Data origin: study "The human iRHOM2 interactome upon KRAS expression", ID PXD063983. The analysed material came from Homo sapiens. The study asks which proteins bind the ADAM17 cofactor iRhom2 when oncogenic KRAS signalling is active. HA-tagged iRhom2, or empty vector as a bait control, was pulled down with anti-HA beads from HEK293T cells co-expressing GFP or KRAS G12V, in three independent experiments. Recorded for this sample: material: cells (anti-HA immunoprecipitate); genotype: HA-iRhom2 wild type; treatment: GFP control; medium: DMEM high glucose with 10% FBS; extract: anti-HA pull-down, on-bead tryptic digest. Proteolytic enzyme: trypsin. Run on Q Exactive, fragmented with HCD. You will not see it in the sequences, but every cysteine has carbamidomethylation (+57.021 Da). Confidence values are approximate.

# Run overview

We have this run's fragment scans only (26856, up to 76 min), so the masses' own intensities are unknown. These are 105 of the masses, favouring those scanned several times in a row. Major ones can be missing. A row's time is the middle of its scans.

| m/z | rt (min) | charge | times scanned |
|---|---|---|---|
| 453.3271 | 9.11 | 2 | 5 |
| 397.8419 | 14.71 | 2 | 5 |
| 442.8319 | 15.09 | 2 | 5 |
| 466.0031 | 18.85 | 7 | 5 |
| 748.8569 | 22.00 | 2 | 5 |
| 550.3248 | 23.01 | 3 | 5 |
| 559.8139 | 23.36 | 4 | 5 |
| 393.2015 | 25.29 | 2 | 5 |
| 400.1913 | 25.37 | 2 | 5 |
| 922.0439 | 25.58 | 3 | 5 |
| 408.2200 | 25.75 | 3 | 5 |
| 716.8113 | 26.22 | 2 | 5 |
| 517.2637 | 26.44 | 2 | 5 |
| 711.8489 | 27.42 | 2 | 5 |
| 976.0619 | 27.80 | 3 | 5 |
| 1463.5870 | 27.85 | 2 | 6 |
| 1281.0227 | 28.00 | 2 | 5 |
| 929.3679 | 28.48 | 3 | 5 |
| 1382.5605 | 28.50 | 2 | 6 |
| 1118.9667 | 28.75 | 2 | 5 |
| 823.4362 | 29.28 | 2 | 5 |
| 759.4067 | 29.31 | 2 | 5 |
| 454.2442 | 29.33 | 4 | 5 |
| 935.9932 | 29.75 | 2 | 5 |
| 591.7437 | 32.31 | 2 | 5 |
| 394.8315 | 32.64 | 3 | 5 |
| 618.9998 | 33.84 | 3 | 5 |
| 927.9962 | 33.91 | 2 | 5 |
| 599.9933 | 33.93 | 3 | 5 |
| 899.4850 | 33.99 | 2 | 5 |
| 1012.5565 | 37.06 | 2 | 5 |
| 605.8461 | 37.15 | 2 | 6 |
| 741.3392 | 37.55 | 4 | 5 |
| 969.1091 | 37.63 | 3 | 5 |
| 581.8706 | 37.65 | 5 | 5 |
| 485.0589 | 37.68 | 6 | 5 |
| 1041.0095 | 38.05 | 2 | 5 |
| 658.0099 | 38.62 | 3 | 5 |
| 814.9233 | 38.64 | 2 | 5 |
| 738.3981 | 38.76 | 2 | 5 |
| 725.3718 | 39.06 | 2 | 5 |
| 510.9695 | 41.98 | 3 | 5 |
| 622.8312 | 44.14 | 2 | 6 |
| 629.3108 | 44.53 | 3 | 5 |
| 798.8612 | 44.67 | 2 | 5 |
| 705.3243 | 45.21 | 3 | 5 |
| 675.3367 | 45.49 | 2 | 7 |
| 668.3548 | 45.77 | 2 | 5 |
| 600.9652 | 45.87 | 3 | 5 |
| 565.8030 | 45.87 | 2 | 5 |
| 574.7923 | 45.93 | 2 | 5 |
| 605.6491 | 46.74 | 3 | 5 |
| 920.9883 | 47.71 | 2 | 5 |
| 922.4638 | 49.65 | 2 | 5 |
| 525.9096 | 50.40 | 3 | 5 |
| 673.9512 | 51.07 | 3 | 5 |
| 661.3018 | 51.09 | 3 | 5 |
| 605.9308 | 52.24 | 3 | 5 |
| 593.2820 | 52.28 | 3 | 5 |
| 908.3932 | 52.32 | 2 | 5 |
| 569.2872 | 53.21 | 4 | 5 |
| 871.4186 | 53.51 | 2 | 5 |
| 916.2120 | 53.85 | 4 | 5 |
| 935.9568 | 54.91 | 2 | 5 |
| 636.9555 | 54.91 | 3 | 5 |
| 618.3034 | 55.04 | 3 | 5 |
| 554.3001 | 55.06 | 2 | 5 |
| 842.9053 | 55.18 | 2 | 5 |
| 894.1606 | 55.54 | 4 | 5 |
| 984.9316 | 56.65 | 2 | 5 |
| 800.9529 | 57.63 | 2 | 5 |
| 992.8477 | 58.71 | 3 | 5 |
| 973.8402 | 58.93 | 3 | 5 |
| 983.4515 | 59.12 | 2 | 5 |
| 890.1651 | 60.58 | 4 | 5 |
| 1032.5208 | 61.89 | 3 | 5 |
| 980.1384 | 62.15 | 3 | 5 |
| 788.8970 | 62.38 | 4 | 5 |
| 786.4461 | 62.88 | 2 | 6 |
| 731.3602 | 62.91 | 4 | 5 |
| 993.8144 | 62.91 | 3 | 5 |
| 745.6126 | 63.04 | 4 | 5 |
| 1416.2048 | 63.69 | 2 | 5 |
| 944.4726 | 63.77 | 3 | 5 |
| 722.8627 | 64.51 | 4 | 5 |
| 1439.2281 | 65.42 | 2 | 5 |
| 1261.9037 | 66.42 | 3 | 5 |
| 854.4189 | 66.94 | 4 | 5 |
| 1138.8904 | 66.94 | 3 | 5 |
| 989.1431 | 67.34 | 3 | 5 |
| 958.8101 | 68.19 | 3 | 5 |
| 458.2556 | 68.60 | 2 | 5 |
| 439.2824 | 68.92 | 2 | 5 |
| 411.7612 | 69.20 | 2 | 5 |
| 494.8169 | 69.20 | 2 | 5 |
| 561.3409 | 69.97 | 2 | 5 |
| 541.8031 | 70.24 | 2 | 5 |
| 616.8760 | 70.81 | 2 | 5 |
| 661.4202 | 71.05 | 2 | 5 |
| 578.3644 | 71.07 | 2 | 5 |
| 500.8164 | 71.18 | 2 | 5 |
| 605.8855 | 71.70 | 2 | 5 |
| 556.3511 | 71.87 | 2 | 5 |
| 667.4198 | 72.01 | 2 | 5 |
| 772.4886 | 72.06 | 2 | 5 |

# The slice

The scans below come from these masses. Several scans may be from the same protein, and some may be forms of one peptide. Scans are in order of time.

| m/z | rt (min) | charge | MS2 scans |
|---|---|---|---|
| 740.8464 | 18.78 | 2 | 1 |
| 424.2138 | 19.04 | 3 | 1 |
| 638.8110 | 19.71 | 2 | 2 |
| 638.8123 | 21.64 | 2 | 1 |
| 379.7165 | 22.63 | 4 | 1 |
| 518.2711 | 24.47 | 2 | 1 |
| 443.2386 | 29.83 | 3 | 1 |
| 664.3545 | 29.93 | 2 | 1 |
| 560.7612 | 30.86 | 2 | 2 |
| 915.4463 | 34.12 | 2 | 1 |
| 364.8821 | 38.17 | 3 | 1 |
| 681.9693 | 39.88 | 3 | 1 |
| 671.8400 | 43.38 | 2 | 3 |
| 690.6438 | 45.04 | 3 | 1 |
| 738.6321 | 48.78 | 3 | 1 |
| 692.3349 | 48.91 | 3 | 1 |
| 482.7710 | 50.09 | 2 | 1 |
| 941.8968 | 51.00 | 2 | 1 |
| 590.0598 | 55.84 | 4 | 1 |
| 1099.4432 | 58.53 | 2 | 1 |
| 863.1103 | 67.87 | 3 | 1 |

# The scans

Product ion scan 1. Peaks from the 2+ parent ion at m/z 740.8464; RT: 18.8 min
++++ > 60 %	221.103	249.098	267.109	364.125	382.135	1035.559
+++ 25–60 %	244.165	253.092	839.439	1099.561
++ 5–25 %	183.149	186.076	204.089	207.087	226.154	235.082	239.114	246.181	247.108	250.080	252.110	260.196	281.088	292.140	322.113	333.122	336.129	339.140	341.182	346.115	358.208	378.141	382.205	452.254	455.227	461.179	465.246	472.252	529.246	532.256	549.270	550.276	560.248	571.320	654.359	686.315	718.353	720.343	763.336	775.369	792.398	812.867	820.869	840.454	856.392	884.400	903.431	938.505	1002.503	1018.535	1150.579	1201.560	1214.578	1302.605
What each peak is: 244.165 y2+ | 358.208 y3+ | 472.252 y4+ | 571.320 y5+ | 718.353 y6+ | 903.431 y8+ | 1002.503 y9+ | 1099.561 y10+ | 550.276 y10++ | 1214.578 y11+ | 267.109 b2+ | 382.135 b3+ | 763.336 b7+ | 226.154 y2-H2O+ | 341.182 y3-NH3+ | 455.227 y4-NH3+ | 654.359 y6-CH4SO+ | 839.439 y8-CH4SO+ | 938.505 y9-CH4SO+ | 1035.559 y10-CH4SO+ | 1150.579 y11-CH4SO+ | 249.098 b2-H2O+ | 364.125 b3-H2O+ | 461.179 b4-H2O+ | 560.248 b5-H2O+ | 239.114 a2+ | 253.092 int. HD | 333.122 int. GQM[Oxidation] | 382.205 int. PVGQ | 529.246 int. PVGQM[Oxidation]
Proposed sequence: EHDPVGQM[Oxidation]VNNPK
Confidence: high

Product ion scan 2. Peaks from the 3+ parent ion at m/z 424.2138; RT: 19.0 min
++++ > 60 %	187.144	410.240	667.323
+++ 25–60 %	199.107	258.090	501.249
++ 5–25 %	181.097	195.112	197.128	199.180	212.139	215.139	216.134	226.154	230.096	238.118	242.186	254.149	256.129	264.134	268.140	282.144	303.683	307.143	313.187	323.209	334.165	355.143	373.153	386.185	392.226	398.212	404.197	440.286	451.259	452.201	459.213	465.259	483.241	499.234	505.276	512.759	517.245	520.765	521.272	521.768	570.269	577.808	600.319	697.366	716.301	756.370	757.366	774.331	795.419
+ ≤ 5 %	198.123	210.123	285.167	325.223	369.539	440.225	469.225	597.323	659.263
What each peak is: none
Proposed sequence: unidentified

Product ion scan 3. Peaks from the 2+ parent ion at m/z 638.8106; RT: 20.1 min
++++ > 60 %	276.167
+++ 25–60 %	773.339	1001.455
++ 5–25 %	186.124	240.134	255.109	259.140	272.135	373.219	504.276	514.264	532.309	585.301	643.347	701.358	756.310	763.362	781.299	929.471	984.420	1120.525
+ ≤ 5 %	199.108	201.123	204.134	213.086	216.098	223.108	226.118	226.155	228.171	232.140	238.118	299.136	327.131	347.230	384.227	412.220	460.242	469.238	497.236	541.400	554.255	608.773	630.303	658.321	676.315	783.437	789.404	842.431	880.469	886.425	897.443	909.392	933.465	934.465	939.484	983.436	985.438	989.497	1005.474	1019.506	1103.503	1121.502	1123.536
What each peak is: 276.167 y2+ | 504.276 y4+ | 763.362 y7+ | 1005.474 y9+ | 1120.525 y10+ | 272.135 b2+ | 514.264 b4+ | 658.321 b6+ | 773.339 b7+ | 886.425 b8+ | 1001.455 b9+ | 259.140 y2-NH3+ | 1103.503 y10-NH3+ | 255.109 b2-NH3+ | 497.236 b4-NH3+ | 554.255 b5-NH3+ | 756.310 b7-NH3+ | 983.436 b9-H2O+ | 984.420 b9-NH3+ | 630.303 p-NH3++
Proposed sequence: RDLEGSDIDTR
Confidence: high

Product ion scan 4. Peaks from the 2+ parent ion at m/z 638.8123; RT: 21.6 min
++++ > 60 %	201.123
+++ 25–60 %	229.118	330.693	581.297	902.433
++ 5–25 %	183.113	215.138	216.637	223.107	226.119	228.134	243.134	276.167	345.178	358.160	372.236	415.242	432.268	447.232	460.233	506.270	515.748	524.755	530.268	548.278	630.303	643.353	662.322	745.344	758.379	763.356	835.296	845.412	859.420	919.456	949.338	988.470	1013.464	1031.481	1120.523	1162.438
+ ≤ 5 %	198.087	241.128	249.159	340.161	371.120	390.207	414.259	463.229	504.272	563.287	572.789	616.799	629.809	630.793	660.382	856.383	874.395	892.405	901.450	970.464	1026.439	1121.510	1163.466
What each peak is: 432.268 y3+ | 660.382 y5+ | 330.693 y5++ | 919.456 y8+ | 460.233 y8++ | 524.755 y9++ | 581.297 y10++ | 229.118 b2+ | 358.160 b3+ | 414.259 y3-H2O+ | 415.242 y3-NH3+ | 530.268 y4-NH3+ | 643.353 y5-NH3+ | 758.379 y6-NH3+ | 845.412 y7-NH3+ | 901.450 y8-H2O+ | 902.433 y8-NH3+ | 1031.481 y9-NH3+ | 515.748 y9-H2O++ | 572.789 y10-NH3++ | 201.123 a2+ | 629.809 p-H2O++ | 630.303 p-NH3++ | 215.138 int. LE-CO | 243.134 int. LE
Proposed sequence: DLEGSDIDTRR
Confidence: high

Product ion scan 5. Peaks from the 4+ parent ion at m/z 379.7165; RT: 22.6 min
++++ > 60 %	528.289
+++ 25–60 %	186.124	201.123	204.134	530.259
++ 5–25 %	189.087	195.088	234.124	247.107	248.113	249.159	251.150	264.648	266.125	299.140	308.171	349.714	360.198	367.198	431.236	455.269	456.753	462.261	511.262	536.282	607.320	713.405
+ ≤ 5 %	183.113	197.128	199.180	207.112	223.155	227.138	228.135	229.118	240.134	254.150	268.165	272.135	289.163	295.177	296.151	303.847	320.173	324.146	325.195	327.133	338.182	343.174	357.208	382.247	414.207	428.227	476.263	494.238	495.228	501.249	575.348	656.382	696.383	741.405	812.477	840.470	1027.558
What each peak is: 289.163 y2+ | 360.198 y3+ | 431.236 y4+ | 528.289 y5+ | 264.648 y5++ | 656.382 y6+ | 713.405 y7+ | 357.208 y7++ | 812.477 y8+ | 455.269 y9++ | 303.847 y9+++ | 229.118 b2+ | 240.134 b4++ | 536.282 b5+ | 607.320 b6+ | 272.135 y2-NH3+ | 343.174 y3-NH3+ | 414.207 y4-NH3+ | 511.262 y5-NH3+ | 696.383 y7-NH3+ | 201.123 a2+ | 186.124 int. GK | 195.088 int. HG | 197.128 int. PV | 223.155 int. IH-CO | 251.150 int. IH | 254.150 int. PVG | 266.125 int. HGA | 268.165 int. APV | 308.171 int. IHG | 382.247 int. PVGK
Proposed sequence: DLIHGAPVGKPAANR
Confidence: high

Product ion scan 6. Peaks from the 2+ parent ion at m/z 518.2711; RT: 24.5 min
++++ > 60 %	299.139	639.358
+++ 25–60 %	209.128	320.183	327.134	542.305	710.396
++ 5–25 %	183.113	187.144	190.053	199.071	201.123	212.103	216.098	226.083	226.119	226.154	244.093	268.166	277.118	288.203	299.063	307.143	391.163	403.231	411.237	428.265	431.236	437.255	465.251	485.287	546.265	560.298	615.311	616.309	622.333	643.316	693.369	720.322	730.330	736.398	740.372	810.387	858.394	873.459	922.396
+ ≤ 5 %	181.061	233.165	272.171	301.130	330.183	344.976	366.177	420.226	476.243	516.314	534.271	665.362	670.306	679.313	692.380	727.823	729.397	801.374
What each peak is: 307.143 y2+ | 420.226 y3+ | 534.271 y4+ | 810.387 y6+ | 226.154 b2+ | 616.309 b5+ | 729.397 b6+ | 209.128 b2-NH3+
Proposed sequence: [Delta:H(2)C(2)]-AKFENLCK
Confidence: very low

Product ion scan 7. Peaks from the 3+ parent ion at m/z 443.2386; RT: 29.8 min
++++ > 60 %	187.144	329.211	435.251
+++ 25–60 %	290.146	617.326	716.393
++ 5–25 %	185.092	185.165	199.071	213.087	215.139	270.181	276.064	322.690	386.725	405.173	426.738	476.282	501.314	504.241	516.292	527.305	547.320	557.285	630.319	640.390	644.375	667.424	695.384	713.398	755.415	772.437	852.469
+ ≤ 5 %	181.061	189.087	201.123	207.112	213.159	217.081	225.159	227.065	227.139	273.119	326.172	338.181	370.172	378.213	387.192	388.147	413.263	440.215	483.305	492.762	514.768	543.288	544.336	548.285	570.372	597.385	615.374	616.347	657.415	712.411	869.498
What each peak is: 544.336 y4+ | 657.415 y5+ | 329.211 y5++ | 772.437 y6+ | 386.725 y6++ | 869.498 y7+ | 435.251 y7++ | 492.762 y8++ | 557.285 y9++ | 215.139 b2+ | 413.263 y3-NH3+ | 527.305 y4-NH3+ | 640.390 y5-NH3+ | 755.415 y6-NH3+ | 378.213 y6-NH3++ | 852.469 y7-NH3+ | 426.738 y7-NH3++ | 548.285 y9-H2O++ | 326.172 b3-H2O+ | 187.144 a2+ | 185.092 int. DP-CO | 213.087 int. DP | 440.215 int. PDLN | 483.305 int. LNVR | 695.384 int. PDLNVR
Proposed sequence: TLEDPDLNVRR
Confidence: high

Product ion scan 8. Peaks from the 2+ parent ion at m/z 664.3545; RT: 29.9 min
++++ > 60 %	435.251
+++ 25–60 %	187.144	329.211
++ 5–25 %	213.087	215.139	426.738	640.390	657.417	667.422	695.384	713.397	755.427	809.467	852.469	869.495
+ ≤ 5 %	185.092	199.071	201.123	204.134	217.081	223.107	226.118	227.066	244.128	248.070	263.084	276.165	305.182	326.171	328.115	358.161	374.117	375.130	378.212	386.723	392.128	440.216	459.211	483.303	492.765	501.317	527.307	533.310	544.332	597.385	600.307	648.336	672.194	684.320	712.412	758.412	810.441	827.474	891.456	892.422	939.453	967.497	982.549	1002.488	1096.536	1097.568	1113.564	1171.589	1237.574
The same neutral mass as scan 7, in a different charge state and at about the same time. Shared peaks include scan 7's b2+, y4+, y5+, y5++, y6++, y7+, y7++ and y8++.
What each peak is: 544.332 y4+ | 657.417 y5+ | 329.211 y5++ | 386.723 y6++ | 869.495 y7+ | 435.251 y7++ | 492.765 y8++ | 1113.564 y9+ | 215.139 b2+ | 459.211 b4+ | 527.307 y4-NH3+ | 640.390 y5-NH3+ | 378.212 y6-NH3++ | 852.469 y7-NH3+ | 426.738 y7-NH3++ | 967.497 y8-NH3+ | 1096.536 y9-NH3+ | 326.171 b3-H2O+ | 187.144 a2+ | 185.092 int. DP-CO | 213.087 int. DP | 328.115 int. DPD | 358.161 int. LED | 440.216 int. PDLN | 483.303 int. LNVR | 695.384 int. PDLNVR
Proposed sequence: TLEDPDLNVRR
Confidence: high

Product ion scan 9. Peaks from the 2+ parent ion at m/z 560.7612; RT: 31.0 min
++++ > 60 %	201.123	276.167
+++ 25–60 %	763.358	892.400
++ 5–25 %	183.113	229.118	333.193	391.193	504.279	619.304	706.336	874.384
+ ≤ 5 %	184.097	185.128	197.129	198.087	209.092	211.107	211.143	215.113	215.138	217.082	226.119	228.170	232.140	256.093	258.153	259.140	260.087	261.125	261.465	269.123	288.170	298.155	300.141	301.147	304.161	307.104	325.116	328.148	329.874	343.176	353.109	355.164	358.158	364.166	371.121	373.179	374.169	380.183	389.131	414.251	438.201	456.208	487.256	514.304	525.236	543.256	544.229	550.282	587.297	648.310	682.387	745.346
Against scan 3, this peptide measures about 156.10 Da lighter. The peaks in common include scan 3's y2+, y4+ and y7+. Moved by the same mass: scan 3's b4+ to 358.158 (b3+ here).
What each peak is: 276.167 y2+ | 391.193 y3+ | 504.279 y4+ | 619.304 y5+ | 706.336 y6+ | 763.358 y7+ | 892.400 y8+ | 229.118 b2+ | 358.158 b3+ | 258.153 y2-H2O+ | 259.140 y2-NH3+ | 373.179 y3-H2O+ | 374.169 y3-NH3+ | 487.256 y4-NH3+ | 301.147 y5-H2O++ | 745.346 y7-H2O+ | 874.384 y8-H2O+ | 211.107 b2-H2O+ | 201.123 a2+ | 217.082 int. DT | 260.087 int. GSD | 389.131 int. EGSD
Proposed sequence: DLEGSDIDTR
Confidence: high

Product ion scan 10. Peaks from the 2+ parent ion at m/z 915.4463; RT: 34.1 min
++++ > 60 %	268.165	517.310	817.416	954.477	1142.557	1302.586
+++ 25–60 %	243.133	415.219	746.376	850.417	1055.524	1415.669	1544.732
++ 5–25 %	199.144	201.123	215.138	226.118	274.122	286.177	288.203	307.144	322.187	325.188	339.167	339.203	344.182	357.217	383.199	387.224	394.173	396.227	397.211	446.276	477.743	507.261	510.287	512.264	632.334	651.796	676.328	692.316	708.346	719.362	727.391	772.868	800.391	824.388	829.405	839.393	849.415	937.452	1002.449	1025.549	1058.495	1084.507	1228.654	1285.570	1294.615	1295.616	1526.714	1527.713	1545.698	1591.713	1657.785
What each peak is: 288.203 y2+ | 446.276 y4+ | 517.310 y5+ | 632.334 y6+ | 746.376 y7+ | 817.416 y8+ | 954.477 y9+ | 477.743 y9++ | 1055.524 y10+ | 1142.557 y11+ | 1302.586 y12+ | 651.796 y12++ | 1415.669 y13+ | 708.346 y13++ | 1544.732 y14+ | 772.868 y14++ | 1657.785 y15+ | 829.405 y15++ | 286.177 b3+ | 415.219 b4+ | 1084.507 b10+ | 800.391 y8-NH3+ | 937.452 y9-NH3+ | 1285.570 y12-NH3+ | 1526.714 y14-H2O+ | 268.165 b3-H2O+ | 397.211 b4-H2O+ | 510.287 b5-H2O+ | 387.224 a4+ | 215.138 int. TI | 243.133 int. IE | 274.122 int. LC | 344.182 int. TIE | 1527.713 y14-H2O+ iso1
Proposed sequence: ATIELCSTHANDASALR
Confidence: high

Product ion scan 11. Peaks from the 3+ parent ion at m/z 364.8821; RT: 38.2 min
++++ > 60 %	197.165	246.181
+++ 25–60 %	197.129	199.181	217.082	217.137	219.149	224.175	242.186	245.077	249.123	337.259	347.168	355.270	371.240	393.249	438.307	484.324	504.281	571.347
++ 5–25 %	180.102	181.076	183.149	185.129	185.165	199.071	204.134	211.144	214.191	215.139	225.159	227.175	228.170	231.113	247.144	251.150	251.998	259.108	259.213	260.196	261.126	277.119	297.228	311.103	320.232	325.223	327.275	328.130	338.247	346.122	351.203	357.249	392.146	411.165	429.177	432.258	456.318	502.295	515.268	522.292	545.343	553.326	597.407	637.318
What each peak is: 246.181 y2+ | 393.249 y3+ | 197.129 y3++ | 522.292 y4+ | 637.318 y5+ | 242.186 b2+ | 355.270 b3+ | 456.318 b4+ | 571.347 b5+ | 228.170 y2-H2O+ | 504.281 y4-H2O+ | 224.175 b2-H2O+ | 225.159 b2-NH3+ | 337.259 b3-H2O+ | 338.247 b3-NH3+ | 438.307 b4-H2O+ | 214.191 a2+ | 327.275 a3+ | 199.071 int. TD-H2O | 199.181 int. LI-CO | 215.139 int. IT | 217.082 int. TD | 219.149 int. FV-CO | 227.175 int. LI | 245.077 int. DE | 247.144 int. FV | 249.123 int. EF-CO | 259.108 int. EF-H2O | 277.119 int. EF | 346.122 int. TDE | 392.146 int. DEF
Proposed sequence: KLITDEFVK
Confidence: high

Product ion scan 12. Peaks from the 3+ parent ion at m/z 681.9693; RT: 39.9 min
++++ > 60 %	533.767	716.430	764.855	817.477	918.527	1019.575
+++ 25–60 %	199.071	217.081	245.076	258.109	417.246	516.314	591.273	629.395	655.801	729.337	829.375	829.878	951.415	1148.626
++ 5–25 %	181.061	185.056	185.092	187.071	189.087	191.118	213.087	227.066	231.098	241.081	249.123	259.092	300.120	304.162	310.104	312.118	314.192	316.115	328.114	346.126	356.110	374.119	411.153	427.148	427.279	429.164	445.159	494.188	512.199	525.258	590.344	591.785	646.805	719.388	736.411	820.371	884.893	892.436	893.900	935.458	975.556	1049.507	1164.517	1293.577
What each peak is: 736.411 y5+ | 533.767 y8++ | 655.801 y10++ | 729.337 y11++ | 764.855 y12++ | 829.375 y13++ | 893.900 y14++ | 951.415 y15++ | 258.109 b3+ | 314.192 y2-NH3+ | 427.279 y3-NH3+ | 590.344 y4-NH3+ | 719.388 y5-NH3+ | 935.458 y7-NH3+ | 1049.507 y8-NH3+ | 525.258 y8-NH3++ | 1164.517 y9-NH3+ | 1293.577 y10-NH3+ | 646.805 y10-H2O++ | 820.371 y13-H2O++ | 884.893 y14-H2O++ | 316.115 int. ADE | 328.114 int. SEE-H2O | 346.126 int. SEE | 356.110 int. DEE-H2O | 374.119 int. DEE | 445.159 int. ADEE | 829.878 y13++ iso1
Proposed sequence: AADEEAFEDNSEEYIRR
Confidence: high

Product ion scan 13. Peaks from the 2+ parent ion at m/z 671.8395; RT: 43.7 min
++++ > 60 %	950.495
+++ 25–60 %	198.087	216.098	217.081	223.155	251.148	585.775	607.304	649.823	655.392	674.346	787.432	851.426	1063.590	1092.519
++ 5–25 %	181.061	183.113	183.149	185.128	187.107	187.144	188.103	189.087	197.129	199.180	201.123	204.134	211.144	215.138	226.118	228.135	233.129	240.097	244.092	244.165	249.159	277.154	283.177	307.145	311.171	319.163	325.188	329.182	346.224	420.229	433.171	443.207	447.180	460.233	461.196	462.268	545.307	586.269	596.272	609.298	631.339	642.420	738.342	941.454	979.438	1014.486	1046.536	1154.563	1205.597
What each peak is: 462.268 y4+ | 609.298 y5+ | 738.342 y6+ | 851.426 y7+ | 1014.486 y8+ | 216.098 b2+ | 329.182 b3+ | 674.346 y6-CH4SO+ | 787.432 y7-CH4SO+ | 950.495 y8-CH4SO+ | 198.087 b2-H2O+ | 311.171 b3-H2O+ | 188.103 a2+
Proposed sequence: NTLYLQ[Deamidated]M[Oxidation]SSLR
Confidence: fairly high
Other candidates: NTLYLEM[Oxidation]SSLR (very low)

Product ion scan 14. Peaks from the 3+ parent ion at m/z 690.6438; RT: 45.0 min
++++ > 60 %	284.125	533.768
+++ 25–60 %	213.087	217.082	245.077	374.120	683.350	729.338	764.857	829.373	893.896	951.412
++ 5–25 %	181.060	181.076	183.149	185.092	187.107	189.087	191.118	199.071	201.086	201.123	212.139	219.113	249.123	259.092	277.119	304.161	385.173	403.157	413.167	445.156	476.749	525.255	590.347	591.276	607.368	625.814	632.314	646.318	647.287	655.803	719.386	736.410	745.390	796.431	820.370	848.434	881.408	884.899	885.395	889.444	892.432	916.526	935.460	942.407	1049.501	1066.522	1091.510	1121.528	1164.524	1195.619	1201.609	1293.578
Compared with scan 12, the neutral mass is about 26.02 Da heavier. Recurring here: scan 12's y5+, y8++, y10++, y11++, y12++, y13++, y14++ and y15++. Shifted by that mass: that scan's b3+ to 284.125.
What each peak is: 607.368 y4+ | 736.410 y5+ | 476.749 y7++ | 1066.522 y8+ | 533.768 y8++ | 591.276 y9++ | 655.803 y10++ | 729.338 y11++ | 764.857 y12++ | 829.373 y13++ | 893.896 y14++ | 951.412 y15++ | 284.125 b3+ | 413.167 b4+ | 590.347 y4-NH3+ | 719.386 y5-NH3+ | 848.434 y6-NH3+ | 935.460 y7-NH3+ | 1049.501 y8-NH3+ | 525.255 y8-NH3++ | 1164.524 y9-NH3+ | 1293.578 y10-NH3+ | 647.287 y10-NH3++ | 820.370 y13-H2O++ | 884.899 y14-H2O++ | 942.407 y15-H2O++ | 385.173 a4+ | 189.087 int. SE-CO | 191.118 int. AF-CO | 199.071 int. SE-H2O | 201.086 int. EA | 217.082 int. SE | 219.113 int. AF | 245.077 int. DE | 249.123 int. FE-CO | 259.092 int. EE | 277.119 int. FE | 374.120 int. DEE | 445.156 int. ADEE | 885.395 y14-H2O++ iso1
Proposed sequence: [Delta:H(2)C(2)]-AADEEAFEDNSEEYIRR
Confidence: fairly high

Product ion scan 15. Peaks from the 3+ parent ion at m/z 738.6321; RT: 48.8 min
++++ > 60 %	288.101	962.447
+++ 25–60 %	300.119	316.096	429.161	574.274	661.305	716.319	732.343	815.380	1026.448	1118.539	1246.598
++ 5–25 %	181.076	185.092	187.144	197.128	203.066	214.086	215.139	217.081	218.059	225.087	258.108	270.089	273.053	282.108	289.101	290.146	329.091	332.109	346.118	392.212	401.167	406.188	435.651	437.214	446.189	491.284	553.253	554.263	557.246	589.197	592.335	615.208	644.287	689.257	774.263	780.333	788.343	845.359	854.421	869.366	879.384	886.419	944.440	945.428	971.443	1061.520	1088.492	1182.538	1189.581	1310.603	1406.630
What each peak is: 290.146 y2+ | 437.214 y3+ | 574.274 y4+ | 661.305 y5+ | 732.343 y6+ | 879.384 y7+ | 1026.448 y8+ | 1182.538 y10+ | 1310.603 y12+ | 316.096 b2+ | 615.208 b5+ | 557.246 y4-NH3+ | 815.380 y7-CH4SO+ | 962.447 y8-CH4SO+ | 1061.520 y9-CH4SO+ | 1118.539 y10-CH4SO+ | 1189.581 y11-CH4SO+ | 1246.598 y12-CH4SO+ | 1406.630 y13-CH4SO+ | 288.101 a2+ | 282.108 int. PSD-H2O | 300.119 int. PSD | 332.109 int. SDE | 346.118 int. CGAG | 429.161 int. PSDE | 589.197 int. PSDEC
Proposed sequence: [Delta:H(2)C(2)]-ECPSDECGAGVFM[Oxidation]ASHFDR
Confidence: fairly high

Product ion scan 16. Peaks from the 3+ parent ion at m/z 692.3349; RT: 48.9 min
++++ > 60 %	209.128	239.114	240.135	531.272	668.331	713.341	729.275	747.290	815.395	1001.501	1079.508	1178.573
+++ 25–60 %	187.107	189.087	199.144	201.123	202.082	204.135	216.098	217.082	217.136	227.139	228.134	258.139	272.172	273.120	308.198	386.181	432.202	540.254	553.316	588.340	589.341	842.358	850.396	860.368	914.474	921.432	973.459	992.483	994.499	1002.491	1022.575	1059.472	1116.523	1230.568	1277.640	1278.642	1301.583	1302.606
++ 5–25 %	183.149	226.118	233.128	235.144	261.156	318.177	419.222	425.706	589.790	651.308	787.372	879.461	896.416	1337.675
What each peak is: 272.172 y2+ | 432.202 y3+ | 531.272 y4+ | 668.331 y5+ | 815.395 y6+ | 914.474 y7+ | 1001.501 y8+ | 1116.523 y9+ | 1230.568 y10+ | 651.308 y11++ | 787.372 y14++ | 1002.491 y18++ | 240.135 b3-H2O+ | 273.120 int. SGQ
Proposed sequence: ASVMLSGQANDSVFHVCPR
Confidence: high

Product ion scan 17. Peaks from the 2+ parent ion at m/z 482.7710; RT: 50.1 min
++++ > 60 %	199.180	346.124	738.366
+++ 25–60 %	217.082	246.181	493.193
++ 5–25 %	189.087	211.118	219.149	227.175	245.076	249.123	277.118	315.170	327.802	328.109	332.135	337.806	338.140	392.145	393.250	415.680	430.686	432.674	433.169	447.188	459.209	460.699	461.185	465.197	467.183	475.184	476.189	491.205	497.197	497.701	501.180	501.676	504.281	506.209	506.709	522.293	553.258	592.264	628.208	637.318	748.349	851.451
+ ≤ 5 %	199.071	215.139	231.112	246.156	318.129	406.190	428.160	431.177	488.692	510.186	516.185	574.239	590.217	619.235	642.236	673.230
Against scan 11, the neutral mass is about 128.10 Da lighter. Shared peaks include scan 11's y2+, y3+, y4+ and y5+. Shifted by that mass: that scan's b3+ to 227.175 (b2+ here).
What each peak is: 246.181 y2+ | 393.250 y3+ | 522.293 y4+ | 637.318 y5+ | 738.366 y6+ | 851.451 y7+ | 227.175 b2+ | 504.281 y4-H2O+ | 199.180 a2+ | 346.124 int. TDE | 392.145 int. DEF | 459.209 int. ITDE | 493.193 int. TDEF
Proposed sequence: LITDEFVK
Confidence: high

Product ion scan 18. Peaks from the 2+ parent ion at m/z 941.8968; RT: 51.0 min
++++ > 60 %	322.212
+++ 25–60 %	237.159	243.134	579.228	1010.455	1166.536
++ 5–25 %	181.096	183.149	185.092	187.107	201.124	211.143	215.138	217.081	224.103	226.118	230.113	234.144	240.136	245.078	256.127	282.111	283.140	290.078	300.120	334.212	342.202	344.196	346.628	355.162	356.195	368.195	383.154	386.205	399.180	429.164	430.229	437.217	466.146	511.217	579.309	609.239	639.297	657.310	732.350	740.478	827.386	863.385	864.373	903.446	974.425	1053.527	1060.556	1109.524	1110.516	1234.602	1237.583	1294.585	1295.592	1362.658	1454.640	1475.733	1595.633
What each peak is: 437.217 y3+ | 732.350 y6+ | 863.385 y7+ | 1010.455 y8+ | 1109.524 y9+ | 1166.536 y10+ | 1237.583 y11+ | 1294.585 y12+ | 1454.640 y13+ | 185.092 b2+ | 300.120 b3+ | 429.164 b4+ | 639.297 y12-NH3++ | 282.111 b3-H2O+ | 1295.592 y12+ iso1
Proposed sequence: PSDECGAGVFMASHFDR
Confidence: high

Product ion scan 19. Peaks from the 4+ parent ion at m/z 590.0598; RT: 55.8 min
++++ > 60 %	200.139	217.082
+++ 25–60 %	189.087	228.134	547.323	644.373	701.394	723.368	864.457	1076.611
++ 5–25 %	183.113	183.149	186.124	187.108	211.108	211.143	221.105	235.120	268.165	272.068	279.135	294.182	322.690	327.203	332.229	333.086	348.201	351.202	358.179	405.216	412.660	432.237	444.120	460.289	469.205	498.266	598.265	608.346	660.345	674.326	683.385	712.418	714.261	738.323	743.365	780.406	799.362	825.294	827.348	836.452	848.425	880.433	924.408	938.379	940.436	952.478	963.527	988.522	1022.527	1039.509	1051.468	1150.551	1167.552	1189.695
What each peak is: 332.229 y3+ | 460.289 y5+ | 547.323 y6+ | 183.113 y6+++ | 644.373 y7+ | 322.690 y7++ | 701.394 y8+ | 351.202 y8++ | 864.457 y9+ | 963.527 y10+ | 1076.611 y11+ | 1189.695 y12+ | 228.134 b2+ | 327.203 b3+ | 683.385 y8-H2O+ | 211.108 b2-NH3+ | 598.265 b5-NH3+ | 848.425 b15-H2O++ | 200.139 a2+ | 186.124 int. GK | 235.120 int. PH | 333.086 int. CGD | 348.201 int. PHL | 498.266 int. PSGAGK
Proposed sequence: NLVQCGDFPHLLVYGPSGAGKK
Confidence: high

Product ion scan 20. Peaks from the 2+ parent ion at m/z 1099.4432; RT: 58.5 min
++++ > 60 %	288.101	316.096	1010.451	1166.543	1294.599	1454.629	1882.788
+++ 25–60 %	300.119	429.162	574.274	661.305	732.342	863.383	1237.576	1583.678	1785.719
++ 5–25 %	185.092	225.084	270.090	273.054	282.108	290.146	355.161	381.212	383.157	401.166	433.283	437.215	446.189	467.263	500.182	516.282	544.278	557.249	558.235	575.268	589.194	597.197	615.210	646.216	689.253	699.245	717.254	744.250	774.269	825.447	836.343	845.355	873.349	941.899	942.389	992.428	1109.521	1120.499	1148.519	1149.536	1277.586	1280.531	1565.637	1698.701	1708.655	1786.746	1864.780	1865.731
Relative to scan 15, this peptide measures about 16.00 Da lighter. Shared peaks include that scan's b2+, b5+, y2+, y3+, y4+, y5+ and y6+. Shifted by that mass: scan 15's y7+ to 863.383, y8+ to 1010.451, y10+ to 1166.543, y12+ to 1294.599.
What each peak is: 290.146 y2+ | 437.215 y3+ | 574.274 y4+ | 661.305 y5+ | 732.342 y6+ | 863.383 y7+ | 1010.451 y8+ | 1109.521 y9+ | 1166.543 y10+ | 1237.576 y11+ | 1294.599 y12+ | 1454.629 y13+ | 1583.678 y14+ | 1698.701 y15+ | 1785.719 y16+ | 1882.788 y17+ | 941.899 y17++ | 316.096 b2+ | 500.182 b4+ | 615.210 b5+ | 744.250 b6+ | 557.249 y4-NH3+ | 1864.780 y17-H2O+ | 597.197 b5-H2O+ | 288.101 a2+ | 185.092 int. PS | 282.108 int. PSD-H2O | 300.119 int. PSD | 429.162 int. PSDE | 589.194 int. PSDEC | 646.216 int. PSDECG
Proposed sequence: [Delta:H(2)C(2)]-ECPSDECGAGVFMASHFDR
Confidence: fairly high

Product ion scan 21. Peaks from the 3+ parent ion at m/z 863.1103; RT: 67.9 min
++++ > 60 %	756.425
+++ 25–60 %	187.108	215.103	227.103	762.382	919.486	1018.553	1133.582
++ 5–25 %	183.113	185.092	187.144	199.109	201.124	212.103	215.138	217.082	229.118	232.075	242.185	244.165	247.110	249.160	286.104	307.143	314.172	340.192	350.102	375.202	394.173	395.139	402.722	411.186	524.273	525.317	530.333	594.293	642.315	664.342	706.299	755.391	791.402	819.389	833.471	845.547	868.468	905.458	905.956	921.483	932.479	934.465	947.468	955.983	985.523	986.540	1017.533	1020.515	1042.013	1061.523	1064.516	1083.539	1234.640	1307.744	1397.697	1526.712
What each peak is: 530.333 y4+ | 756.425 y6+ | 919.486 y7+ | 1018.553 y8+ | 1133.582 y9+ | 1234.640 y10+ | 1397.697 y11+ | 1526.712 y12+ | 350.102 b3+ | 706.299 b6+ | 819.389 b7+ | 932.479 b8+ | 286.104 b3-CH4SO+ | 755.391 b7-CH4SO+
Proposed sequence: SDM[Oxidation]LKDIIKEYTDVYPEIIER picked at isotope +1
Confidence: high

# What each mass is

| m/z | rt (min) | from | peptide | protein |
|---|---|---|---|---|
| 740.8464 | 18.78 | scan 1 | EHDPVGQM[Oxidation]VNNPK | CSE1L |
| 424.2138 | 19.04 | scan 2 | not assigned | - |
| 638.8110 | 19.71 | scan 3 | RDLEGSDIDTR | CSE1L |
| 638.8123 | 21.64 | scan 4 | DLEGSDIDTRR | CSE1L |
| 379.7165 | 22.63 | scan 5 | DLIHGAPVGKPAANR | SMC1A |
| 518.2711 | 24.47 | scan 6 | [Delta:H(2)C(2)]-AKFENLCK (only a guess) | HSP90AB1 (or a close relative), if the peptide is right |
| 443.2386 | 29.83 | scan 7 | TLEDPDLNVRR | CAND1 |
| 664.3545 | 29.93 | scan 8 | TLEDPDLNVRR | CAND1 |
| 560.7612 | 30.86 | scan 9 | DLEGSDIDTR | CSE1L |
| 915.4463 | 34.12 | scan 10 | ATIELCSTHANDASALR | CSE1L |
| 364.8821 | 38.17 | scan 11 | KLITDEFVK | MAGED2 (or a close relative) |
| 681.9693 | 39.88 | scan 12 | AADEEAFEDNSEEYIRR | CSE1L |
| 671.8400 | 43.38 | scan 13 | NTLYLQ[Deamidated]M[Oxidation]SSLR | - |
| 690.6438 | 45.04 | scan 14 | [Delta:H(2)C(2)]-AADEEAFEDNSEEYIRR | CSE1L |
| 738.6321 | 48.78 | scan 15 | [Delta:H(2)C(2)]-ECPSDECGAGVFM[Oxidation]ASHFDR | RPS27A |
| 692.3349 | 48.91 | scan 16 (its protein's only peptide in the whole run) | ASVMLSGQANDSVFHVCPR | MAP7D2 (rests on one peptide) |
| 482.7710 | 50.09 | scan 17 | LITDEFVK | MAGED2 (or a close relative) |
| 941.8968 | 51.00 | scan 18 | PSDECGAGVFMASHFDR | RPS27A |
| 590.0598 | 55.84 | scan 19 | NLVQCGDFPHLLVYGPSGAGKK | RFC3 |
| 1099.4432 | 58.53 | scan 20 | [Delta:H(2)C(2)]-ECPSDECGAGVFMASHFDR | RPS27A |
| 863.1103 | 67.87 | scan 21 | SDM[Oxidation]LKDIIKEYTDVYPEIIER picked at isotope +1 | MAGED2 |

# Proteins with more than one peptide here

- Scans 1, 3, 4, 9, 10, 12 and 14: 6 peptides of Exportin-2 (CSE1L, P55060). These scans cover residues 190-206, 356-383 and 913-925 of its 971 residues.
- Scans 11, 17 and 21: 3 peptides of Melanoma-associated antigen D2 (MAGED2, Q9UNF1). These scans cover residues 303-323 and 414-422 of its 606 residues. 2 of the peptides could also come from a close relative.
- Scans 15, 18 and 20: 2 peptides of Ubiquitin-ribosomal protein eS31 fusion protein (RPS27A, P62979). These scans cover residues 120-138 of its 156 residues.